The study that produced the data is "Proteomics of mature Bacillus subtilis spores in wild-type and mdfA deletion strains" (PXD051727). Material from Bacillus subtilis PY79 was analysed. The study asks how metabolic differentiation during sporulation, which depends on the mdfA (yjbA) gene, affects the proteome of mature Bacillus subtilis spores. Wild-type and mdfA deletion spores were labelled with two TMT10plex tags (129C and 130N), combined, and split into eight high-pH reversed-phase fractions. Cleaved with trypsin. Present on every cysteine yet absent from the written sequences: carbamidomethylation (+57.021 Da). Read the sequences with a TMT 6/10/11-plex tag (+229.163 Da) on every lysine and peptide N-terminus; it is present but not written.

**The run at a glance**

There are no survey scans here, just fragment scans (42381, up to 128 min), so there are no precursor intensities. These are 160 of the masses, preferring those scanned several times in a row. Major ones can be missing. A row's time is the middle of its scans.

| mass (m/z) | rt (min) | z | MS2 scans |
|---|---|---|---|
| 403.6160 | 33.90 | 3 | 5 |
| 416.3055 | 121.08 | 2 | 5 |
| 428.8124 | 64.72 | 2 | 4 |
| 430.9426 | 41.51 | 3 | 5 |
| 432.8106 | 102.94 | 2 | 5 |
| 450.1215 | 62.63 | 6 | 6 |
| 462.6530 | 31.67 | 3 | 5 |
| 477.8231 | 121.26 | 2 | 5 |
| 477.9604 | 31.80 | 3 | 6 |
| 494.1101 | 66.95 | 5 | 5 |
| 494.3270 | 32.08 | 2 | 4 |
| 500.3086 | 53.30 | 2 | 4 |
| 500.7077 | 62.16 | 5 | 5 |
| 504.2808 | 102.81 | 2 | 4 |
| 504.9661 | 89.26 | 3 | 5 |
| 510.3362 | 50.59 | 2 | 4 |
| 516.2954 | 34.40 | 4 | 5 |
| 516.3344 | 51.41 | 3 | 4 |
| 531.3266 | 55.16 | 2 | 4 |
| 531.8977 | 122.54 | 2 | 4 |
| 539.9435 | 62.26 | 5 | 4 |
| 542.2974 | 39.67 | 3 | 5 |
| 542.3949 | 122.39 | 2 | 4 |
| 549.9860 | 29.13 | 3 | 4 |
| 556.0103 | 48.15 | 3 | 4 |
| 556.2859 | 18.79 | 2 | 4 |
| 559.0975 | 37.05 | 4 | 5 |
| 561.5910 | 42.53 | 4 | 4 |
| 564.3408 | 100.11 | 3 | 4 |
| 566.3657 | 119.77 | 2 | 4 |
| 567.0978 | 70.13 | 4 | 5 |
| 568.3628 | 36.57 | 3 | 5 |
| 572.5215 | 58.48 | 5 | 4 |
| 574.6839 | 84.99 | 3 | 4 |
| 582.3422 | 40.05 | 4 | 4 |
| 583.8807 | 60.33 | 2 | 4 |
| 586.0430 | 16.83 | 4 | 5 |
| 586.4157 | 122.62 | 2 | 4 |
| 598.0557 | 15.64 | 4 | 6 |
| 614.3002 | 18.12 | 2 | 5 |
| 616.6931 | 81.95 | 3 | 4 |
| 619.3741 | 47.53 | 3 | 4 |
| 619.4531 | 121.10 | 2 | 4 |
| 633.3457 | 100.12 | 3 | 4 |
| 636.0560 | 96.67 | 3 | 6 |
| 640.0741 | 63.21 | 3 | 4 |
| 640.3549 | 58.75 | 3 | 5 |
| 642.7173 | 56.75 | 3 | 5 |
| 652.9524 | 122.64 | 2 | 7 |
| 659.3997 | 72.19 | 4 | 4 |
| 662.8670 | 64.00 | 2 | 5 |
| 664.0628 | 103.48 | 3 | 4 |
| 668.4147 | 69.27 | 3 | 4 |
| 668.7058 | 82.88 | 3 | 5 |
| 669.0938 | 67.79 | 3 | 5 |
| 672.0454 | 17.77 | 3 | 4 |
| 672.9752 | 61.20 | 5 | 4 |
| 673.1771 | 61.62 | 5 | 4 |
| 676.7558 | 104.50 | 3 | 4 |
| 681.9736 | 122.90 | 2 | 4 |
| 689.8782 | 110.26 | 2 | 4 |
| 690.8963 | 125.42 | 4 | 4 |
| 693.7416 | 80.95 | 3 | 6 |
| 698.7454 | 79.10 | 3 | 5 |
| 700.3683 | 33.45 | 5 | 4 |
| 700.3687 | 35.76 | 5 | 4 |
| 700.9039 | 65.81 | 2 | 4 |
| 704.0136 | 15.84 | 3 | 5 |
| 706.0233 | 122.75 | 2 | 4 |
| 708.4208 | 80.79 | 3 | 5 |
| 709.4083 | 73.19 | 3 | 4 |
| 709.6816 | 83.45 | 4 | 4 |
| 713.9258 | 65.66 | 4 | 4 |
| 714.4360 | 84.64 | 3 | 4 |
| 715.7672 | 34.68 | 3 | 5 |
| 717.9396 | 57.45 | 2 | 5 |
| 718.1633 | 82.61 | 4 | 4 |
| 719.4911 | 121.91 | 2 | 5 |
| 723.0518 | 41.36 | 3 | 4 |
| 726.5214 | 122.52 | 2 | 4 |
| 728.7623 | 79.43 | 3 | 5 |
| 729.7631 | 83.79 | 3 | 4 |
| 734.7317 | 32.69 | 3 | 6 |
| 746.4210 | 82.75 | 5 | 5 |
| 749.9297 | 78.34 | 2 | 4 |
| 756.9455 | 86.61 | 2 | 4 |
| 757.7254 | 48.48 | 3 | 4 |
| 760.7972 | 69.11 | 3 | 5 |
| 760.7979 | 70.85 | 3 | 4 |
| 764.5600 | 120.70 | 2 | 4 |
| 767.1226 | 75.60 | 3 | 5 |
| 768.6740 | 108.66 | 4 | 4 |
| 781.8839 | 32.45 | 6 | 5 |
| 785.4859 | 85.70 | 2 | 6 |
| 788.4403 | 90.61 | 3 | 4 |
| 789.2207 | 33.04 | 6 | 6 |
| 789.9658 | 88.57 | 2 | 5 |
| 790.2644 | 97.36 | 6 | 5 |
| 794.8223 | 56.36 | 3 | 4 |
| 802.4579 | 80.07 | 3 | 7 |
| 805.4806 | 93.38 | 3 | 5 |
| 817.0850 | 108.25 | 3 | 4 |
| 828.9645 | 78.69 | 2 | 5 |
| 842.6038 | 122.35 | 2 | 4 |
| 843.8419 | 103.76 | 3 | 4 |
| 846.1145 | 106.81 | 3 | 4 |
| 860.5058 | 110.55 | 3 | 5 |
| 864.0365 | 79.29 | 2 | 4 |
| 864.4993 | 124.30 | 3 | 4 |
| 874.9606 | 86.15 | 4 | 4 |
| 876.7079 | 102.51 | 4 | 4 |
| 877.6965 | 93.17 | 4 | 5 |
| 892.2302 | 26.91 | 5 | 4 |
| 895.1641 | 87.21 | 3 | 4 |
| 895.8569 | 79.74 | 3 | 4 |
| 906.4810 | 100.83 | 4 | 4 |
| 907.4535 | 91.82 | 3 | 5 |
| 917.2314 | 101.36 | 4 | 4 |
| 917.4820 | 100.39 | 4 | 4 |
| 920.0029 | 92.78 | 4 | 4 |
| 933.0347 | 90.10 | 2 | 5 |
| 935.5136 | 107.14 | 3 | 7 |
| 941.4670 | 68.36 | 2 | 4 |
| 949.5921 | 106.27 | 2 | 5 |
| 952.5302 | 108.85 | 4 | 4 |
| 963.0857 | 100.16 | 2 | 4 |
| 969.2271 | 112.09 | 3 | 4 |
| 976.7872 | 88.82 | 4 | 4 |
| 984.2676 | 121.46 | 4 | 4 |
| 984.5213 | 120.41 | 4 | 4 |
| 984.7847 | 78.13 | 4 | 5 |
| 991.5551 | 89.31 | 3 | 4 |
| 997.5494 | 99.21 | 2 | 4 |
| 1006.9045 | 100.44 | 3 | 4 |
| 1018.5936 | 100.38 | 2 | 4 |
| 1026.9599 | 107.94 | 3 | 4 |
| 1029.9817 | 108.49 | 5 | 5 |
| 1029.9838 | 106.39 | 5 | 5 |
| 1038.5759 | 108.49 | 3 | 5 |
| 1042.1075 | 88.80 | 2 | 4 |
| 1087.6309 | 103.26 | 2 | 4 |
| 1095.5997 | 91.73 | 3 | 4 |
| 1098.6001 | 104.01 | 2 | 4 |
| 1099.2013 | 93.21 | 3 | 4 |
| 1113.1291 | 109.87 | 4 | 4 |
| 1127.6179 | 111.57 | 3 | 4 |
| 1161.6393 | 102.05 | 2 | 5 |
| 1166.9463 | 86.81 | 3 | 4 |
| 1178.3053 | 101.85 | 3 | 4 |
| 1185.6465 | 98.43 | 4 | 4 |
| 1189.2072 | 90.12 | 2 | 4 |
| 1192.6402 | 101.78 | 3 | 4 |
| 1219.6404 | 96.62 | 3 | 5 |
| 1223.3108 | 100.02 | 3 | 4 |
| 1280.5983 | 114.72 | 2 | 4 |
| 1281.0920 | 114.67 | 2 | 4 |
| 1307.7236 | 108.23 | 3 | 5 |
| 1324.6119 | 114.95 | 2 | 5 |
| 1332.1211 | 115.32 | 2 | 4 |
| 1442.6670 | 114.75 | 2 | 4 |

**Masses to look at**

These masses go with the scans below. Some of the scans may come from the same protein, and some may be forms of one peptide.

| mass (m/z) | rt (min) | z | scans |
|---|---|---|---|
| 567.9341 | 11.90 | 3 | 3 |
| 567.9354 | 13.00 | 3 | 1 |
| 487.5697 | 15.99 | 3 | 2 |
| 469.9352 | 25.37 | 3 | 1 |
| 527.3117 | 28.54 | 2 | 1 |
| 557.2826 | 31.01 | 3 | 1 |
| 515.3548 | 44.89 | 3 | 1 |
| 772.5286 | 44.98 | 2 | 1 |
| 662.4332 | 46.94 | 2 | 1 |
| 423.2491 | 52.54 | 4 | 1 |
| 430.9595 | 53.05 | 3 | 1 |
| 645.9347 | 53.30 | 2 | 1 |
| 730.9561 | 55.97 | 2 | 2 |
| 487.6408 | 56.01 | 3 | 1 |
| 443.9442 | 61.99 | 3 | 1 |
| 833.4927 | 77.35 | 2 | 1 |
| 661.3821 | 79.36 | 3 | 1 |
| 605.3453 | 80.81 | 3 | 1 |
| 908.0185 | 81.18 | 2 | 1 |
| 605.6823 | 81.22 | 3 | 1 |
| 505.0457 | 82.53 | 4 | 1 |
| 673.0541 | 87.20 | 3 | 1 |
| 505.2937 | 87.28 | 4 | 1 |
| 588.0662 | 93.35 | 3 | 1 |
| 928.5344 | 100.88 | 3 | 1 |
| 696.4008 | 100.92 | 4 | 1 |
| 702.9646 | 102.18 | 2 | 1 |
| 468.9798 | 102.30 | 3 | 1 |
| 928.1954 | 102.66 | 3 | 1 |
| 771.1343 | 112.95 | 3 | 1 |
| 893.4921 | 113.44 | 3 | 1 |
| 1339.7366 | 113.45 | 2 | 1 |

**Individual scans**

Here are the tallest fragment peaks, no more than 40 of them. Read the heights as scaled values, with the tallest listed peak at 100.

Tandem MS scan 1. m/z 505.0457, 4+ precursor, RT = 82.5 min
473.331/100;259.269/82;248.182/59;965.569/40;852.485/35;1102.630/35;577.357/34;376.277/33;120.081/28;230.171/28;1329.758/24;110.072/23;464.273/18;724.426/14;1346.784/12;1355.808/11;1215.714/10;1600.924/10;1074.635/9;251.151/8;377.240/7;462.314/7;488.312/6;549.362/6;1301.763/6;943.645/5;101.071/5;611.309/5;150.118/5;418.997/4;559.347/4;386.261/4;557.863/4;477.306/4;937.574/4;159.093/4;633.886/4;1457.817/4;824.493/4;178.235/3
Labelled peaks:
* 376.277 = y1
* 473.331 = y2
* 377.240 = b1
* 464.273 = b2
* 577.357 = b3
* 724.426 = b4
* 852.485 = b5
* 965.569 = b6
* 1102.630 = b7
* 1215.714 = b8
* 1329.758 = b9
* 1457.817 = b10
* 559.347 = b3-H2O
* 549.362 = a3
* 824.493 = a5
* 937.574 = a6
* 1074.635 = a7
* 1301.763 = a9
* 251.151 = IH internal
* 101.071 = immonium Q
* 110.072 = immonium H
* 120.081 = immonium F
* 230.171 = intact tag
Shortlist:
- FSLFQIHLNQSPK [99%]

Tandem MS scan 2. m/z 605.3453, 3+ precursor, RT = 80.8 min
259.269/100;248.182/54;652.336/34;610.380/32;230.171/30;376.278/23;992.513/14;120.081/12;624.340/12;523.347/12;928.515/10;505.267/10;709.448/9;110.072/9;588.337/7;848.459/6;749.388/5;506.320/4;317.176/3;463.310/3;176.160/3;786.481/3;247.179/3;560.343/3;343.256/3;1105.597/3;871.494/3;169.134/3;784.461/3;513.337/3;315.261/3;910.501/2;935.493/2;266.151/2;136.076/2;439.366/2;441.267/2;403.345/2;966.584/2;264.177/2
Labelled peaks:
* 376.278 = y1
* 523.347 = y2
* 610.380 = y3
* 709.448 = y4
* 966.584 = y7
* 505.267 = b2
* 652.336 = b3
* 749.388 = b4
* 848.459 = b5
* 935.493 = b6
* 992.513 = b7
* 1105.597 = b8
* 506.320 = y2-NH3
* 441.267 = b2-CH4SO
* 588.337 = b3-CH4SO
* 784.461 = b5-CH4SO
* 871.494 = b6-CH4SO
* 928.515 = b7-CH4SO
* 624.340 = a3
* 120.081 = immonium F
* 230.171 = intact tag
Shortlist:
- M(+15.99)QFPVSGLVSFK [99%]

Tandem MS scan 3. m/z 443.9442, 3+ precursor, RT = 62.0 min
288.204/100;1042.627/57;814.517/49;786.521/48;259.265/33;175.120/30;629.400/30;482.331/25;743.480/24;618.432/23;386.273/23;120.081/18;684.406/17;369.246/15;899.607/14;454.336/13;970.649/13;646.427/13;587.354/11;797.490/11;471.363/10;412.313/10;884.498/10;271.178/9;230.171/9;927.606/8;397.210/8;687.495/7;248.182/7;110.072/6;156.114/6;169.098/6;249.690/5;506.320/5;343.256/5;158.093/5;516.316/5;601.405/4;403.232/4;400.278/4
Labelled peaks:
* 175.120 = y1
* 288.204 = y2
* 403.232 = y3
* 516.316 = y4
* 587.354 = y5
* 684.406 = y6
* 386.273 = b1
* 646.427 = b3
* 743.480 = b4
* 814.517 = b5
* 927.606 = b6
* 1042.627 = b7
* 158.093 = y1-NH3
* 271.178 = y2-NH3
* 482.331 = b2-NH3
* 629.400 = b3-NH3
* 797.490 = b5-NH3
* 471.363 = a2
* 618.432 = a3
* 786.521 = a5
* 899.607 = a6
* 169.098 = PA internal
* 397.210 = PAID internal
* 120.081 = immonium F
* 230.171 = intact tag
Shortlist:
- RIFPAIDIR [99%]

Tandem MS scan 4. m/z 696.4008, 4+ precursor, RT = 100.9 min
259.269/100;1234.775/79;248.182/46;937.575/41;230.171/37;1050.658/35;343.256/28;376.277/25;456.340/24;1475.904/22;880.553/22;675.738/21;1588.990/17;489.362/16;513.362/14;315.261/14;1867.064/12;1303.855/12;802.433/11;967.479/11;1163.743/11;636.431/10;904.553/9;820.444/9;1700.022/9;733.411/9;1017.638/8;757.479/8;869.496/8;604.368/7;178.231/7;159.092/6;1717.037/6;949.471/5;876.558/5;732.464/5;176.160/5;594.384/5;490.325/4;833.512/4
Labelled peaks:
* 376.277 = y1
* 489.362 = y2
* 732.464 = y4
* 833.512 = y5
* 1303.855 = y7
* 1475.904 = y9
* 1588.990 = y10
* 1717.037 = y11
* 490.325 = b2
* 604.368 = b3
* 733.411 = b4
* 820.444 = b5
* 967.479 = b6
* 1700.022 = y11-NH3
* 802.433 = b5-H2O
* 949.471 = b6-H2O
* 159.092 = immonium W
* 230.171 = intact tag
Shortlist:
- FLNESM(+15.99)VQLGDKLTGWLK [98%]
Likely also present: LLGPFFLK, 2+, precursor 696.95. Ions: b2 456.340, b3 513.362, y3 636.431, b5 757.479, y5 880.553, b6 904.553, y6 937.575, b7 1017.638, y7 1050.658

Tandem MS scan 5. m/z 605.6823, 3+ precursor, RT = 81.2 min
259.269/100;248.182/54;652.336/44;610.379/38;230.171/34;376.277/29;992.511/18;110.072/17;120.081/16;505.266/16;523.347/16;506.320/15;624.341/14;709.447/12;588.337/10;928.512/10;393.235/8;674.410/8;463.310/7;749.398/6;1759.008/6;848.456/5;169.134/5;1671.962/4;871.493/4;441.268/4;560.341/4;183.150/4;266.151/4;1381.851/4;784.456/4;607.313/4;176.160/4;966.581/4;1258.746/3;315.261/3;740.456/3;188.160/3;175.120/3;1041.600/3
Labelled peaks:
* 376.277 = y1
* 523.347 = y2
* 610.379 = y3
* 709.447 = y4
* 966.581 = y7
* 505.266 = b2
* 652.336 = b3
* 848.456 = b5
* 992.511 = b7
* 506.320 = y2-NH3
* 441.268 = b2-CH4SO
* 588.337 = b3-CH4SO
* 784.456 = b5-CH4SO
* 871.493 = b6-CH4SO
* 928.512 = b7-CH4SO
* 1041.600 = b8-CH4SO
* 624.341 = a3
* 120.081 = immonium F
* 230.171 = intact tag
Shortlist:
- M(+15.99)QFPVSGLVSFK with an M+1 precursor [99%]

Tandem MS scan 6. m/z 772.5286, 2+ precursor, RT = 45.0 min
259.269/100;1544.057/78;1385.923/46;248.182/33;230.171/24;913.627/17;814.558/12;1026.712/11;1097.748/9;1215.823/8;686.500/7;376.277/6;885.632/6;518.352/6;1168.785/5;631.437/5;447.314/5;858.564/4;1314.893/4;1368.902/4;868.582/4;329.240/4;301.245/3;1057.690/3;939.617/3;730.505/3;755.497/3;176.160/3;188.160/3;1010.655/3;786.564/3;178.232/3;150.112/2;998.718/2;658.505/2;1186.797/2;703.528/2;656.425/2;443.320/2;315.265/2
Labelled peaks:
* 376.277 = y1
* 447.314 = y2
* 518.352 = y3
* 631.437 = y4
* 730.505 = y5
* 858.564 = y6
* 1215.823 = y7
* 329.240 = b1
* 686.500 = b2
* 814.558 = b3
* 913.627 = b4
* 1026.712 = b5
* 1097.748 = b6
* 1168.785 = b7
* 301.245 = a1
* 658.505 = a2
* 786.564 = a3
* 885.632 = a4
* 998.718 = a5
* 1544.057 = p
* 230.171 = intact tag
Shortlist:
- VKQVIAAK [99%]

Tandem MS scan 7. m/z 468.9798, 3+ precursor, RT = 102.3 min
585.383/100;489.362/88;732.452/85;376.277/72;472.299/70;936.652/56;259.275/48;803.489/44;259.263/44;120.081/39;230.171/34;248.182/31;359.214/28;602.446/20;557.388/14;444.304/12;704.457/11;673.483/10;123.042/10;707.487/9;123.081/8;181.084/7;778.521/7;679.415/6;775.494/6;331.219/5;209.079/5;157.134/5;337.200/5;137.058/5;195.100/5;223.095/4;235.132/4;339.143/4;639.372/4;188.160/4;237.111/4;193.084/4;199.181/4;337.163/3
Labelled peaks:
* 376.277 = y1
* 489.362 = y2
* 602.446 = y3
* 673.483 = y4
* 359.214 = b1
* 472.299 = b2
* 585.383 = b3
* 732.452 = b4
* 803.489 = b5
* 331.219 = a1
* 444.304 = a2
* 557.388 = a3
* 704.457 = a4
* 775.494 = a5
* 120.081 = immonium F
* 230.171 = intact tag
Shortlist:
- ELIFAILK [99%]

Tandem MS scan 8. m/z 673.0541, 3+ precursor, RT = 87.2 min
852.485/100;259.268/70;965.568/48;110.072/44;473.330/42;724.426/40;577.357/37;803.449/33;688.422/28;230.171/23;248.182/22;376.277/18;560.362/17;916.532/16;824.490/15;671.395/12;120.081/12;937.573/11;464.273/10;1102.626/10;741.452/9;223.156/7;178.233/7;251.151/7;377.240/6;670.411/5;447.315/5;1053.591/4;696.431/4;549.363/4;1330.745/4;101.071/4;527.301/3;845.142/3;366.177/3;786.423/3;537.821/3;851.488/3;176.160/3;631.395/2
Same neutral mass as scan 1, at another charge, but 5 min later. The peaks in common include scan 1's b2, b3, b4, b5, b6, b7, y1 and y2.
Labelled peaks:
* 376.277 = y1
* 473.330 = y2
* 560.362 = y3
* 688.422 = y4
* 377.240 = b1
* 464.273 = b2
* 577.357 = b3
* 724.426 = b4
* 852.485 = b5
* 965.568 = b6
* 1102.626 = b7
* 670.411 = y4-H2O
* 671.395 = y4-NH3
* 549.363 = a3
* 696.431 = a4
* 824.490 = a5
* 937.573 = a6
* 223.156 = IH-CO internal
* 251.151 = IH internal
* 101.071 = immonium Q
* 110.072 = immonium H
* 120.081 = immonium F
* 230.171 = intact tag
Shortlist:
- FSLFQIHLNQSPK [90%]

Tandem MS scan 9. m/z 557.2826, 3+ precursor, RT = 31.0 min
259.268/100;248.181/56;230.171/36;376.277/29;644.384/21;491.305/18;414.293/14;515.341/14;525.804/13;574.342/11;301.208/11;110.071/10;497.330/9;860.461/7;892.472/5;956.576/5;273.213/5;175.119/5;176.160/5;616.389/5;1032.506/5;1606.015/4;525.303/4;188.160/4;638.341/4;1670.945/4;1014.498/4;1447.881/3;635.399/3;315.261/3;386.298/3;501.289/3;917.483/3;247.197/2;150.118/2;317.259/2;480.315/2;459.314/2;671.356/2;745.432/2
Labelled peaks:
* 376.277 = y1
* 491.305 = y2
* 638.341 = y3
* 301.208 = b1
* 414.293 = b2
* 515.341 = b3
* 644.384 = b4
* 745.432 = b5
* 860.461 = b6
* 917.483 = b7
* 1032.506 = b8
* 574.342 = y3-CH4SO
* 497.330 = b3-H2O
* 1014.498 = b8-H2O
* 273.213 = a1
* 386.298 = a2
* 616.389 = a4
* 230.171 = intact tag
Shortlist:
- ALTETDGDM(+15.99)DK [99%]

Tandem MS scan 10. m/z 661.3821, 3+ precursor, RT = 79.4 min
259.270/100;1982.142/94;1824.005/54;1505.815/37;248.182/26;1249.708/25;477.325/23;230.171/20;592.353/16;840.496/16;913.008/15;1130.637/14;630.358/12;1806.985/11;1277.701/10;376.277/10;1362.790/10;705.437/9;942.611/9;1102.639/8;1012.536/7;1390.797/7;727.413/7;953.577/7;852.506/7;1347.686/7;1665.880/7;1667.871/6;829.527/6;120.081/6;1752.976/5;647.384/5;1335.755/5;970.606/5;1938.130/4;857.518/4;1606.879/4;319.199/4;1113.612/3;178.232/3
Labelled peaks:
* 376.277 = y1
* 477.325 = y2
* 592.353 = y3
* 705.437 = y4
* 852.506 = y5
* 1012.536 = y6
* 1335.755 = y9
* 647.384 = b3
* 857.518 = b5
* 970.606 = b6
* 1130.637 = b7
* 1277.701 = b8
* 1390.797 = b9
* 1505.815 = b10
* 1606.879 = b11
* 630.358 = b3-NH3
* 727.413 = b4-NH3
* 840.496 = b5-NH3
* 953.577 = b6-NH3
* 1113.612 = b7-NH3
* 829.527 = a5
* 942.611 = a6
* 1102.639 = a7
* 1249.708 = a8
* 1362.790 = a9
* 1982.142 = p
* 120.081 = immonium F
* 230.171 = intact tag
Shortlist:
- FNRPIICFIDTK [99%]

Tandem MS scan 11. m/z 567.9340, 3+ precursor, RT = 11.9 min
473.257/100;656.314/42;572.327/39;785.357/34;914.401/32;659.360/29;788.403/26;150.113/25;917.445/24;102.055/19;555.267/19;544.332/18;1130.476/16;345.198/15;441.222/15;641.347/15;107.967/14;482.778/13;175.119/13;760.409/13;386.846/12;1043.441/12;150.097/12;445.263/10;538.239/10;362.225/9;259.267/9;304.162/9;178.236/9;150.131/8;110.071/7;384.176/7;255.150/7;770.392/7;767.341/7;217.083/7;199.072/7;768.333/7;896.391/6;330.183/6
Labelled peaks:
* 175.119 = y1
* 304.162 = y2
* 441.222 = y3
* 555.267 = y4
* 656.314 = y5
* 785.357 = y6
* 914.401 = y7
* 1043.441 = y8
* 1130.476 = y9
* 345.198 = b1
* 473.257 = b2
* 572.327 = b3
* 659.360 = b4
* 788.403 = b5
* 917.445 = b6
* 538.239 = y4-NH3
* 767.341 = y6-H2O
* 768.333 = y6-NH3
* 384.176 = y6-H2O++
* 896.391 = y7-H2O
* 641.347 = b4-H2O
* 770.392 = b5-H2O
* 445.263 = a2
* 544.332 = a3
* 760.409 = a5
* 199.072 = SE-H2O internal
* 217.083 = SE internal
* 102.055 = immonium E
* 110.071 = immonium H
Shortlist:
- DQVSEEETNHER [99%]

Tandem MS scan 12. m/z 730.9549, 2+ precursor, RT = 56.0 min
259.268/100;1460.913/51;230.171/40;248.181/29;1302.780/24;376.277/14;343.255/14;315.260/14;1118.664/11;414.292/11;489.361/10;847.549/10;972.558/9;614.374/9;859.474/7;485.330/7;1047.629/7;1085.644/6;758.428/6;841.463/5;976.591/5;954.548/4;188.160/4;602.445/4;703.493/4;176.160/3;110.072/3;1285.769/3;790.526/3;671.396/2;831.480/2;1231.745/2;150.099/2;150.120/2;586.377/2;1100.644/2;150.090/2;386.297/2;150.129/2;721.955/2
Labelled peaks:
* 376.277 = y1
* 489.361 = y2
* 602.445 = y3
* 703.493 = y4
* 790.526 = y5
* 847.549 = y6
* 976.591 = y7
* 1047.629 = y8
* 1118.664 = y9
* 343.255 = b1
* 414.292 = b2
* 485.330 = b3
* 614.374 = b4
* 671.396 = b5
* 758.428 = b6
* 859.474 = b7
* 972.558 = b8
* 1085.644 = b9
* 1100.644 = y9-H2O
* 841.463 = b7-H2O
* 954.548 = b8-H2O
* 315.260 = a1
* 386.297 = a2
* 586.377 = a4
* 831.480 = a7
* 721.955 = p-H2O++
* 1460.913 = p
* 230.171 = intact tag
Shortlist:
- IAAEGSTLIK [99%]

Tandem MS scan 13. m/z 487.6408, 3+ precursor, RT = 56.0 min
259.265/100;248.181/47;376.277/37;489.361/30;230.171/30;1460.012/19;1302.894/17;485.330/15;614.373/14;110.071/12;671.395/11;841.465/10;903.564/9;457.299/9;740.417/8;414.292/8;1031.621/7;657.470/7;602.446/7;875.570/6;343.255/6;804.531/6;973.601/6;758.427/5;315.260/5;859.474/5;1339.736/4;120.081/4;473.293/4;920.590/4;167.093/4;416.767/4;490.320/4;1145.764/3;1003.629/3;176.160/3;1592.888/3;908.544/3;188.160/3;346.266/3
Same neutral mass as scan 12, in a different charge state and at about the same time. Shared peaks include that scan's b3, b4, b5, b6, b7, y1, y2 and y3.
Labelled peaks:
* 376.277 = y1
* 489.361 = y2
* 602.446 = y3
* 343.255 = b1
* 414.292 = b2
* 485.330 = b3
* 614.373 = b4
* 671.395 = b5
* 758.427 = b6
* 859.474 = b7
* 740.417 = b6-H2O
* 841.465 = b7-H2O
* 315.260 = a1
* 230.171 = intact tag
Shortlist:
- IAAEGSTLIK [99%]

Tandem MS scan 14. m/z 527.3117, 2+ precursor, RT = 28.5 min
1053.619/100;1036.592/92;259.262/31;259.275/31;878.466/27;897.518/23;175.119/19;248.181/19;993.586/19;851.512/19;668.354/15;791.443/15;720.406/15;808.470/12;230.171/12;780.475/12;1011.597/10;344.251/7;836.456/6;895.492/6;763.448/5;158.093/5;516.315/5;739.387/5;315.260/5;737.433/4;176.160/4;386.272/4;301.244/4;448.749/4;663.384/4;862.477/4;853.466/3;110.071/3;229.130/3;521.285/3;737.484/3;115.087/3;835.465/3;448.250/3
Labelled peaks:
* 175.119 = y1
* 521.285 = y5
* 668.354 = y6
* 386.272 = b1
* 737.433 = b4
* 808.470 = b5
* 158.093 = y1-NH3
* 229.130 = y2-NH3
* 516.315 = b2-NH3
* 663.384 = b3-NH3
* 720.406 = b4-NH3
* 791.443 = b5-NH3
* 862.477 = b6-NH3
* 780.475 = a5
* 1053.619 = p
* 230.171 = intact tag
Shortlist:
- RFFGAAR [99%]

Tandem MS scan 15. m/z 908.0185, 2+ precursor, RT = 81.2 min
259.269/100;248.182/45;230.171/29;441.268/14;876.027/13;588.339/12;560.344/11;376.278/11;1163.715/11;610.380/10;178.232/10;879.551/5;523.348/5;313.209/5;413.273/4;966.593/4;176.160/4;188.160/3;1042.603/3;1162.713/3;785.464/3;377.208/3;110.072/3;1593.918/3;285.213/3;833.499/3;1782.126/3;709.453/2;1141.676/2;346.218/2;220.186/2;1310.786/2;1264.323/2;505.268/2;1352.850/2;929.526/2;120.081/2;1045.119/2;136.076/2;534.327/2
Labelled peaks:
* 376.278 = y1
* 523.348 = y2
* 610.380 = y3
* 709.453 = y4
* 879.551 = y6
* 966.593 = y7
* 1162.713 = y9
* 377.208 = b1
* 505.268 = b2
* 441.268 = b2-CH4SO
* 588.339 = b3-CH4SO
* 120.081 = immonium F
* 230.171 = intact tag
* 1163.715 = y9 isotope
Shortlist:
- M(+15.99)QFPVSGLVSFK with an M+1 precursor [90%]

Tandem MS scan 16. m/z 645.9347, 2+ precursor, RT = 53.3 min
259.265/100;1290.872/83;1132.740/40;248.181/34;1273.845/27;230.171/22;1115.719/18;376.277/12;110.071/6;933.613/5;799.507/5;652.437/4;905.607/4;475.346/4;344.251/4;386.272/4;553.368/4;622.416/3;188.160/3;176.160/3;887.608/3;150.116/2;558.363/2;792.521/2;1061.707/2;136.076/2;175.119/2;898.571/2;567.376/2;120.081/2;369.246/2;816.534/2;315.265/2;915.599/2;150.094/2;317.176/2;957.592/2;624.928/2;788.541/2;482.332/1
Labelled peaks:
* 376.277 = y1
* 475.346 = y2
* 622.416 = y3
* 792.521 = y5
* 905.607 = y6
* 386.272 = b1
* 816.534 = b5
* 915.599 = b6
* 482.332 = b2-NH3
* 553.368 = b3-NH3
* 652.437 = b4-NH3
* 799.507 = b5-NH3
* 898.571 = b6-NH3
* 788.541 = a5
* 887.608 = a6
* 1290.872 = p
* 120.081 = immonium F
* 230.171 = intact tag
Shortlist:
- RLAVFVK [90%]

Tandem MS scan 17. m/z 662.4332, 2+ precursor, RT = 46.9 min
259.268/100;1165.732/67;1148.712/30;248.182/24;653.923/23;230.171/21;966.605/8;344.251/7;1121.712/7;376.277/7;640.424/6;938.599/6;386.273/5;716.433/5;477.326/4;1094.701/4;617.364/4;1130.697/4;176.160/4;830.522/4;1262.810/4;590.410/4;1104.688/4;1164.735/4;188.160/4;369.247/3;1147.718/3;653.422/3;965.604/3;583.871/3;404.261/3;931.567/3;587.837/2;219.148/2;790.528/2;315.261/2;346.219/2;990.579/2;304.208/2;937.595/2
Labelled peaks:
* 376.277 = y1
* 477.326 = y2
* 590.410 = y3
* 790.528 = y5
* 937.595 = y6
* 386.273 = b1
* 617.364 = b3-NH3
* 716.433 = b4-NH3
* 653.422 = p-NH3++
* 230.171 = intact tag
* 653.923 = p-NH3++ isotope
* 938.599 = y6 isotope
Shortlist:
- RFTVLTK with an M+1 precursor [80%]

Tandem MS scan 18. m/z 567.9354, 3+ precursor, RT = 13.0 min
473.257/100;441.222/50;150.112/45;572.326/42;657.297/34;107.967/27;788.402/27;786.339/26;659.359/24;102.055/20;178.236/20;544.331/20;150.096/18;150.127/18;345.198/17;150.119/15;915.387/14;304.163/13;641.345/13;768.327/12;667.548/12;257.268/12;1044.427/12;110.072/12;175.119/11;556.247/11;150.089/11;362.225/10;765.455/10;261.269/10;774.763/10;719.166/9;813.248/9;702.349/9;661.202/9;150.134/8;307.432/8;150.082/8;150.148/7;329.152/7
The same precursor as scan 11. Shared peaks include that scan's b1, b2, b3, b4, b5, y1, y2 and y3.
Labelled peaks:
* 175.119 = y1
* 304.163 = y2
* 441.222 = y3
* 345.198 = b1
* 473.257 = b2
* 572.326 = b3
* 659.359 = b4
* 788.402 = b5
* 768.327 = y6-NH3
* 641.345 = b4-H2O
* 544.331 = a3
* 102.055 = immonium E
* 110.072 = immonium H
Shortlist:
- DQVSEEETNHER [99%]

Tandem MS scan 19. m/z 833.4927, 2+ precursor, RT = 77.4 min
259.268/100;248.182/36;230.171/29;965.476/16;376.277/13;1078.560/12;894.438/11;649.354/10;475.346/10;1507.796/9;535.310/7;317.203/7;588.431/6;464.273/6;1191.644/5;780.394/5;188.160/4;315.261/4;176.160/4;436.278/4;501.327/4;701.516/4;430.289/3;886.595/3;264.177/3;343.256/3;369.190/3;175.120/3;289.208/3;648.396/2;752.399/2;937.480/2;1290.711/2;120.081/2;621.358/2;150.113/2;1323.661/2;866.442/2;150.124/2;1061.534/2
Labelled peaks:
* 376.277 = y1
* 475.346 = y2
* 588.431 = y3
* 701.516 = y4
* 886.595 = y6
* 317.203 = b1
* 464.273 = b2
* 535.310 = b3
* 649.354 = b4
* 780.394 = b5
* 894.438 = b6
* 965.476 = b7
* 1078.560 = b8
* 1191.644 = b9
* 1290.711 = b10
* 1061.534 = b8-NH3
* 289.208 = a1
* 436.278 = a2
* 621.358 = a4
* 752.399 = a5
* 866.442 = a6
* 937.480 = a7
* 120.081 = immonium F
* 230.171 = intact tag
Shortlist:
- SFANMNALIVK [99%]

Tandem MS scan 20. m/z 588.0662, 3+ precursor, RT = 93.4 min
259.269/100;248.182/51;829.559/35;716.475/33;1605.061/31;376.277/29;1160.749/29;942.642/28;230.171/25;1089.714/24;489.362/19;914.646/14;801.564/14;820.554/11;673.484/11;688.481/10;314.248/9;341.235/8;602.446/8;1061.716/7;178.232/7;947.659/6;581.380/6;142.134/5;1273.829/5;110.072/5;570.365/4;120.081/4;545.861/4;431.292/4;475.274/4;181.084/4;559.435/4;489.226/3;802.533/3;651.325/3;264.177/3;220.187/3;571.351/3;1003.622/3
Compared with scan 7, this peptide measures about 357.26 Da heavier. Shared peaks include that scan's y1, y2, y3 and y4. Moved by the same mass: that scan's b1 to 716.475 (b2 here), b2 to 829.559 (b3 here), b3 to 942.642 (b4 here), b4 to 1089.714 (b5 here), b5 to 1160.749 (b6 here).
Labelled peaks:
* 376.277 = y1
* 489.362 = y2
* 602.446 = y3
* 673.484 = y4
* 820.554 = y5
* 716.475 = b2
* 829.559 = b3
* 942.642 = b4
* 1089.714 = b5
* 1160.749 = b6
* 1273.829 = b7
* 559.435 = a1
* 688.481 = a2
* 801.564 = a3
* 914.646 = a4
* 1061.716 = a5
* 120.081 = immonium F
* 230.171 = intact tag
Shortlist:
- KELIFAILK [99%]

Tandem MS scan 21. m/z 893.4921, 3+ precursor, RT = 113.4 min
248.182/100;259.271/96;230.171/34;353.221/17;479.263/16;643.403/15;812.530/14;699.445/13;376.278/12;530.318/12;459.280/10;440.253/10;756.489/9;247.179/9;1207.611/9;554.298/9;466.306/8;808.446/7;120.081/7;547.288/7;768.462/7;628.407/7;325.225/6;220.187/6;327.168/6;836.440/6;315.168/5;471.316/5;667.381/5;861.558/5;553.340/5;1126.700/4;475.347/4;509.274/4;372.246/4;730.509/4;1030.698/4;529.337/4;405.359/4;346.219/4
Labelled peaks:
* 547.288 = y5
* 529.337 = b2
* 628.407 = b3
* 699.445 = b4
* 812.530 = b5
* 120.081 = immonium F
* 230.171 = intact tag
Shortlist:
- WIVALFGQDVIPFSITNVESGR with an M+1 precursor [40%]
- WIVALFGQDVIPFSITN(+0.98)VESGR [20%]
The 1 Da shift has two readings: isotope or deamidation.

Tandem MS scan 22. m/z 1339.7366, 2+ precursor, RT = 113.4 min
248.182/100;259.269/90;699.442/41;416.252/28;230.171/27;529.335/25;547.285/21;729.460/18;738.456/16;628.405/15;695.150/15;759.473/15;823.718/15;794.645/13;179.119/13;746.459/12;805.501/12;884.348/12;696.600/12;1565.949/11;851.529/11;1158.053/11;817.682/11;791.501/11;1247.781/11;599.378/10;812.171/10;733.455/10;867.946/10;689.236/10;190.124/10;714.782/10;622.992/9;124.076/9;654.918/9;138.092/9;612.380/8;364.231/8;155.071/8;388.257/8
Labelled peaks:
* 547.285 = y5
* 416.252 = b1
* 529.335 = b2
* 628.405 = b3
* 699.442 = b4
* 388.257 = a1
* 230.171 = intact tag
Shortlist:
- WIVALFGQDVIPFSITNVESGR with an M+1 precursor [55%]

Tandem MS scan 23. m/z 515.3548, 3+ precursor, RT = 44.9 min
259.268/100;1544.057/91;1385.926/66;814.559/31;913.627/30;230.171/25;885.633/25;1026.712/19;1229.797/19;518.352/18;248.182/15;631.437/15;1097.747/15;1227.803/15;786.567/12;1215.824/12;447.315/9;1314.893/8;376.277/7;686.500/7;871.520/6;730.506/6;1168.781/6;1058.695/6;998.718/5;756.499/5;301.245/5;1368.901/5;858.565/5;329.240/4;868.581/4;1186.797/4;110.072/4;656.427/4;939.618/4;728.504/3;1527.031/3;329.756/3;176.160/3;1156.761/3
The same neutral mass as scan 6, in a different charge state and at about the same time. Shared peaks include scan 6's b7, y1, y2, y3, y4, y5, y6 and y7.
Labelled peaks:
* 376.277 = y1
* 447.315 = y2
* 518.352 = y3
* 631.437 = y4
* 730.506 = y5
* 858.565 = y6
* 1215.824 = y7
* 329.240 = b1
* 686.500 = b2
* 814.559 = b3
* 913.627 = b4
* 1026.712 = b5
* 1097.747 = b6
* 1168.781 = b7
* 301.245 = a1
* 786.567 = a3
* 885.633 = a4
* 998.718 = a5
* 1544.057 = p
* 230.171 = intact tag
Shortlist:
- VKQVIAAK [99%]

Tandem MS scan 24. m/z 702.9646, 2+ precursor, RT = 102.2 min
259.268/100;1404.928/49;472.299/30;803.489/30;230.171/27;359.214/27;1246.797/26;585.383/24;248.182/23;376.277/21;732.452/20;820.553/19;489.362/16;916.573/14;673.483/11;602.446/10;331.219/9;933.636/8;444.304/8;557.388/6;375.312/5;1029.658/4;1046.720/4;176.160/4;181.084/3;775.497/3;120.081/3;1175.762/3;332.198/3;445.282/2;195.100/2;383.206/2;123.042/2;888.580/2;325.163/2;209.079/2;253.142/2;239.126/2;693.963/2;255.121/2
The same neutral mass as scan 7, at another charge and at about the same time. Recurring here: that scan's b2, b3, b4, b5, y1, y2, y3 and y4.
Labelled peaks:
* 376.277 = y1
* 489.362 = y2
* 602.446 = y3
* 673.483 = y4
* 820.553 = y5
* 933.636 = y6
* 1046.720 = y7
* 359.214 = b1
* 472.299 = b2
* 585.383 = b3
* 732.452 = b4
* 803.489 = b5
* 916.573 = b6
* 1029.658 = b7
* 331.219 = a1
* 444.304 = a2
* 557.388 = a3
* 775.497 = a5
* 888.580 = a6
* 693.963 = p-H2O++
* 1404.928 = p
* 332.198 = IFA internal
* 445.282 = LIFA internal
* 120.081 = immonium F
* 230.171 = intact tag
Shortlist:
- ELIFAILK [99%]

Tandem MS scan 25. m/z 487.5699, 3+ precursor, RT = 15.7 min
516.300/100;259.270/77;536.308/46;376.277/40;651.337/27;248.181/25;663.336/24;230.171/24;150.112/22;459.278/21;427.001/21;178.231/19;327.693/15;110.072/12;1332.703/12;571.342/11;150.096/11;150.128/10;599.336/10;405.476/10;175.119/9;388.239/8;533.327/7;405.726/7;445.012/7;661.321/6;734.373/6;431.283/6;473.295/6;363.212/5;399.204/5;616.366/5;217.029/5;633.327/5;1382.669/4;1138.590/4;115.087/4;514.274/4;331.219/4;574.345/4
Labelled peaks:
* 376.277 = y1
* 536.308 = y2
* 651.337 = y3
* 331.219 = b1
* 388.239 = b2
* 459.278 = b3
* 516.300 = b4
* 663.336 = b5
* 633.327 = y3-H2O
* 734.373 = y4-CH4SO
* 599.336 = b5-CH4SO
* 431.283 = a3
* 230.171 = intact tag
Shortlist:
- TGAGM(+15.99)M(+15.99)DCK [99%]

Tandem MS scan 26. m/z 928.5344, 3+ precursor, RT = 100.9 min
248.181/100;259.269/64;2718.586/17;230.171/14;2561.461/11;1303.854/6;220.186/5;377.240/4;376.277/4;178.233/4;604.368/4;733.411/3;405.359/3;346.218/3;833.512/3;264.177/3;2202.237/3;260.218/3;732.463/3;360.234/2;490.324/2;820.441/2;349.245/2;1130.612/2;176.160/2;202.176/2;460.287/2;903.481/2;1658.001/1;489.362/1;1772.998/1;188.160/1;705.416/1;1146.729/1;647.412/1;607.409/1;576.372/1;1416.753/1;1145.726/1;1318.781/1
Labelled peaks:
* 376.277 = y1
* 489.362 = y2
* 732.463 = y4
* 833.512 = y5
* 1303.854 = y7
* 377.240 = b1
* 490.324 = b2
* 604.368 = b3
* 733.411 = b4
* 820.441 = b5
* 903.481 = b6-CH4SO
* 1130.612 = b8-CH4SO
* 1772.998 = b12-CH4SO
* 349.245 = a1
* 576.372 = a3
* 705.416 = a4
* 230.171 = intact tag
Shortlist:
- FLNESM(+15.99)VQLGDKLTGWLK with an M+1 precursor [90%]

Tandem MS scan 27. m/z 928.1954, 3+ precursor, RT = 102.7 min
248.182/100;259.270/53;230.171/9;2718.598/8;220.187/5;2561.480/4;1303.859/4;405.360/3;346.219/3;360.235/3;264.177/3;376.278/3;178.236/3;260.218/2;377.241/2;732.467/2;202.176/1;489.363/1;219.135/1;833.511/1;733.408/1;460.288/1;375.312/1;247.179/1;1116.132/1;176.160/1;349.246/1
The same neutral mass as scan 4, at another charge, but 2 min later. Recurring here: scan 4's b4, y1, y2, y4, y5 and y7.
Labelled peaks:
* 376.278 = y1
* 489.363 = y2
* 732.467 = y4
* 833.511 = y5
* 1303.859 = y7
* 377.241 = b1
* 733.408 = b4
* 349.246 = a1
* 230.171 = intact tag
Shortlist:
- FLNESM(+15.99)VQLGDKLTGWLK [90%]

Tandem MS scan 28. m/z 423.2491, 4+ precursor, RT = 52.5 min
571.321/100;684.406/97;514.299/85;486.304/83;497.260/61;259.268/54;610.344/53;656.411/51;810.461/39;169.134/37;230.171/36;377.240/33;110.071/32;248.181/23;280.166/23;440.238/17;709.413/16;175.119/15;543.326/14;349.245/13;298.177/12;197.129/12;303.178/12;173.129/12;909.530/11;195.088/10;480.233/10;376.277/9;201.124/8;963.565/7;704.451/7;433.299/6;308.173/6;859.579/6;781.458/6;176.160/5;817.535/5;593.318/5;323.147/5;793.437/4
Labelled peaks:
* 175.119 = y1
* 303.178 = y2
* 440.238 = y3
* 497.260 = y4
* 610.344 = y5
* 709.413 = y6
* 810.461 = y7
* 909.530 = y8
* 377.240 = b1
* 514.299 = b2
* 571.321 = b3
* 684.406 = b4
* 781.458 = b5
* 480.233 = y4-NH3
* 593.318 = y5-NH3
* 793.437 = y7-NH3
* 963.565 = b7-H2O
* 349.245 = a1
* 486.304 = a2
* 543.326 = a3
* 656.411 = a4
* 169.134 = PV-CO internal
* 173.129 = VT-CO internal
* 195.088 = HG internal
* 197.129 = PV internal
* 201.124 = VT internal
* 280.166 = PVT-H2O internal
* 298.177 = PVT internal
* 308.173 = HGL internal
* 323.147 = GHQ internal
* 110.071 = immonium H
* 230.171 = intact tag
Shortlist:
- FHGLPVTVIGHQR [99%]

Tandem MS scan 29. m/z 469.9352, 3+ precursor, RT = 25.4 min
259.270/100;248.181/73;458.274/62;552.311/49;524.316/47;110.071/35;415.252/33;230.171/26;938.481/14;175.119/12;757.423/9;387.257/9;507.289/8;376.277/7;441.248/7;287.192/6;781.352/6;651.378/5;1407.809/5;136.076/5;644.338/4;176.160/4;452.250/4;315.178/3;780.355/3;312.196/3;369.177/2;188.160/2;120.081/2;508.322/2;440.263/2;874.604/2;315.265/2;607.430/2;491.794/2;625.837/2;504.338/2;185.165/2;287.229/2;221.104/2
Labelled peaks:
* 175.119 = y1
* 458.274 = y4
* 644.338 = y6
* 757.423 = y7
* 287.192 = b1
* 415.252 = b2
* 552.311 = b3
* 651.378 = b4
* 440.263 = y4-H2O
* 441.248 = y4-NH3
* 387.257 = a2
* 524.316 = a3
* 110.071 = immonium H
* 230.171 = intact tag
Shortlist:
- GQHVIADPSVR [99%]

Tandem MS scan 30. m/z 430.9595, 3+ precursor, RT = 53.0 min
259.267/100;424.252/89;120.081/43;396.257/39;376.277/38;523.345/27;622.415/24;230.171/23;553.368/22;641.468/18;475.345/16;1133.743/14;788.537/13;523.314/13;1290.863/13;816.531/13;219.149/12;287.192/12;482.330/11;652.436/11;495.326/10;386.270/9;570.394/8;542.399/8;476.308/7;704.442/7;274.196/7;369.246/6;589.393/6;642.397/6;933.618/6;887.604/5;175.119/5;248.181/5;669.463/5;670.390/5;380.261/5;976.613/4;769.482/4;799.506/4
The same neutral mass as scan 16, in a different charge state and at about the same time. Recurring here: scan 16's b1, b5, y1, y2 and y3.
Labelled peaks:
* 376.277 = y1
* 475.345 = y2
* 622.415 = y3
* 386.270 = b1
* 570.394 = b3
* 669.463 = b4
* 816.531 = b5
* 482.330 = b2-NH3
* 553.368 = b3-NH3
* 652.436 = b4-NH3
* 799.506 = b5-NH3
* 542.399 = a3
* 641.468 = a4
* 788.537 = a5
* 1290.863 = p
* 120.081 = immonium F
* 230.171 = intact tag
Shortlist:
- RLAVFVK [99%]

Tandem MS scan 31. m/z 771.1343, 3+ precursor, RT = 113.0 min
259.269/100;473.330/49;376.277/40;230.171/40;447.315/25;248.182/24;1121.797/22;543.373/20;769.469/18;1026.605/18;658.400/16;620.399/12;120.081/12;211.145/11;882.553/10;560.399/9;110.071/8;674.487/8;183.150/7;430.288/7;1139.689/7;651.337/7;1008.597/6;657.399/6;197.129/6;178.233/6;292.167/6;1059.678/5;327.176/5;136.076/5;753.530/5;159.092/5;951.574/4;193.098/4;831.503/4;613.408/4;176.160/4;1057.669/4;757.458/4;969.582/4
Labelled peaks:
* 376.277 = y1
* 473.330 = y2
* 620.399 = y3
* 757.458 = y4
* 430.288 = b2
* 543.373 = b3
* 769.469 = b5
* 882.553 = b6
* 969.582 = b7
* 1026.605 = b8
* 1139.689 = b9
* 951.574 = b7-H2O
* 1008.597 = b8-H2O
* 110.071 = immonium H
* 120.081 = immonium F
* 230.171 = intact tag
Shortlist:
- SLLPELSGLITSLHFPK with an M+1 precursor [99%]

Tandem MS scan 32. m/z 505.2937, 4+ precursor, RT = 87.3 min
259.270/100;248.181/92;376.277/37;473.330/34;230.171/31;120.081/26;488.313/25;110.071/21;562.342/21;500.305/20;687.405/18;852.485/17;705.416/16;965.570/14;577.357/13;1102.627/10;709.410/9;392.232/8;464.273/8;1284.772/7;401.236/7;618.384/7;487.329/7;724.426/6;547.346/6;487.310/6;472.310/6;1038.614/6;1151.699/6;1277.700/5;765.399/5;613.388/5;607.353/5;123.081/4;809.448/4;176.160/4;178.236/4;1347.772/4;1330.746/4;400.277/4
Relative to scan 1, the neutral mass is about 0.99 Da heavier. The peaks in common include scan 1's b2, b3, b4, b5, b6, b7, y1 and y2. Moved by the same mass: scan 1's b9 to 1330.746.
Labelled peaks:
* 376.277 = y1
* 473.330 = y2
* 464.273 = b2
* 577.357 = b3
* 724.426 = b4
* 852.485 = b5
* 965.570 = b6
* 1102.627 = b7
* 1330.746 = b9
* 1277.700 = y9-NH3
* 110.071 = immonium H
* 120.081 = immonium F
* 230.171 = intact tag
Shortlist:
- FSLFQIHLN(+0.98)QSPK [75%]
- FSLFQIHLNQ(+0.98)SPK [5%]
- FSLFQIHLNQSPK with an M+1 precursor [5%]
The 1 Da shift has two readings: isotope or deamidation.

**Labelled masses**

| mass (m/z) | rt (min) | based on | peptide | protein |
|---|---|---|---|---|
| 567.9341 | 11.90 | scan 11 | DQVSEEETNHER | tsf |
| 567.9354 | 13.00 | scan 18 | DQVSEEETNHER | tsf |
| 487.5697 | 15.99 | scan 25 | TGAGM(+15.99)M(+15.99)DCK | tsf |
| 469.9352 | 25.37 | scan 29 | GQHVIADPSVR | glyS |
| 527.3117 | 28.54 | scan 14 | RFFGAAR | rho |
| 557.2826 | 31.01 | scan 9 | ALTETDGDM(+15.99)DK | tsf |
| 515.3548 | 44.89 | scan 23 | VKQVIAAK | tsf |
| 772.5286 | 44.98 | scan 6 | VKQVIAAK | tsf |
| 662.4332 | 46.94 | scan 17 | RFTVLTK with an M+1 precursor (uncertain) | tsf, if the peptide is right |
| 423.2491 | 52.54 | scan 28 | FHGLPVTVIGHQR | accA |
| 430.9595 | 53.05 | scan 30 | RLAVFVK | glyS |
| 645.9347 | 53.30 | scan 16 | RLAVFVK | glyS |
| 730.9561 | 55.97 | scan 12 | IAAEGSTLIK | tsf |
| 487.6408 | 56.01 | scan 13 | IAAEGSTLIK | tsf |
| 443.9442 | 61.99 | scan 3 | RIFPAIDIR | rho |
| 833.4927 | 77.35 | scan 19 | SFANMNALIVK | glyS |
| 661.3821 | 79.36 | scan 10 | FNRPIICFIDTK | accA |
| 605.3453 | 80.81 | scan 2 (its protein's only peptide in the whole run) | M(+15.99)QFPVSGLVSFK | treR (rests on one peptide) |
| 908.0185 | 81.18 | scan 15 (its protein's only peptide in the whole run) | M(+15.99)QFPVSGLVSFK with an M+1 precursor | treR (rests on one peptide) |
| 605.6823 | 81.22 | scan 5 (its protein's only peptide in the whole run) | M(+15.99)QFPVSGLVSFK with an M+1 precursor | treR (rests on one peptide) |
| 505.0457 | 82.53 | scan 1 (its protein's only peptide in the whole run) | FSLFQIHLNQSPK | ytlP (rests on one peptide) |
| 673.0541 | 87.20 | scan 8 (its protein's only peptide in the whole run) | FSLFQIHLNQSPK | ytlP (rests on one peptide) |
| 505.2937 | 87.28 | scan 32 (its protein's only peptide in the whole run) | FSLFQIHLN(+0.98)QSPK (uncertain) | ytlP (rests on one peptide) |
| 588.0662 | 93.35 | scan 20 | KELIFAILK | rho |
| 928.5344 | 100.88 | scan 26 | FLNESM(+15.99)VQLGDKLTGWLK with an M+1 precursor | glyS |
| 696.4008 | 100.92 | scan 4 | FLNESM(+15.99)VQLGDKLTGWLK | glyS |
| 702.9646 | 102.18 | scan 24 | ELIFAILK | rho |
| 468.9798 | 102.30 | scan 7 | ELIFAILK | rho |
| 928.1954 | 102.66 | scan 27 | FLNESM(+15.99)VQLGDKLTGWLK | glyS |
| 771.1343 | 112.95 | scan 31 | SLLPELSGLITSLHFPK with an M+1 precursor | glyS |
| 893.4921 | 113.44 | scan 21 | WIVALFGQDVIPFSITNVESGR with an M+1 precursor (only a guess) | glyS, if the peptide is right |
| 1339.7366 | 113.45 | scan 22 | WIVALFGQDVIPFSITNVESGR with an M+1 precursor (uncertain) | glyS, if the peptide is right |

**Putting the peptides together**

- Scans 3, 7, 14, 20 and 24: 4 peptides of Transcription termination factor Rho (rho, Q03222). These scans cover residues 35-43, 298-304 and 352-360 of its 427 residues.
- Scans 4, 16, 19, 26, 27, 29, 30 and 31: 5 peptides of Glycine--tRNA ligase beta subunit (glyS, P54381). These scans cover residues 19-36, 53-59, 129-145, 209-219 and 669-679 of its 679 residues. Scans 21 and 22 may belong here too.
- Scans 6, 9, 11, 12, 13, 18, 23 and 25: 5 peptides of Elongation factor Ts (tsf, P80700). These scans cover residues 15-23, 25-35, 55-64, 195-206 and 253-260 of its 293 residues. Scan 17 may belong here too.
- Scans 10 and 28: 2 peptides of Acetyl-coenzyme A carboxylase carboxyl transferase subunit alpha (accA, O34847). These scans cover residues 104-116 and 149-160 of its 325 residues.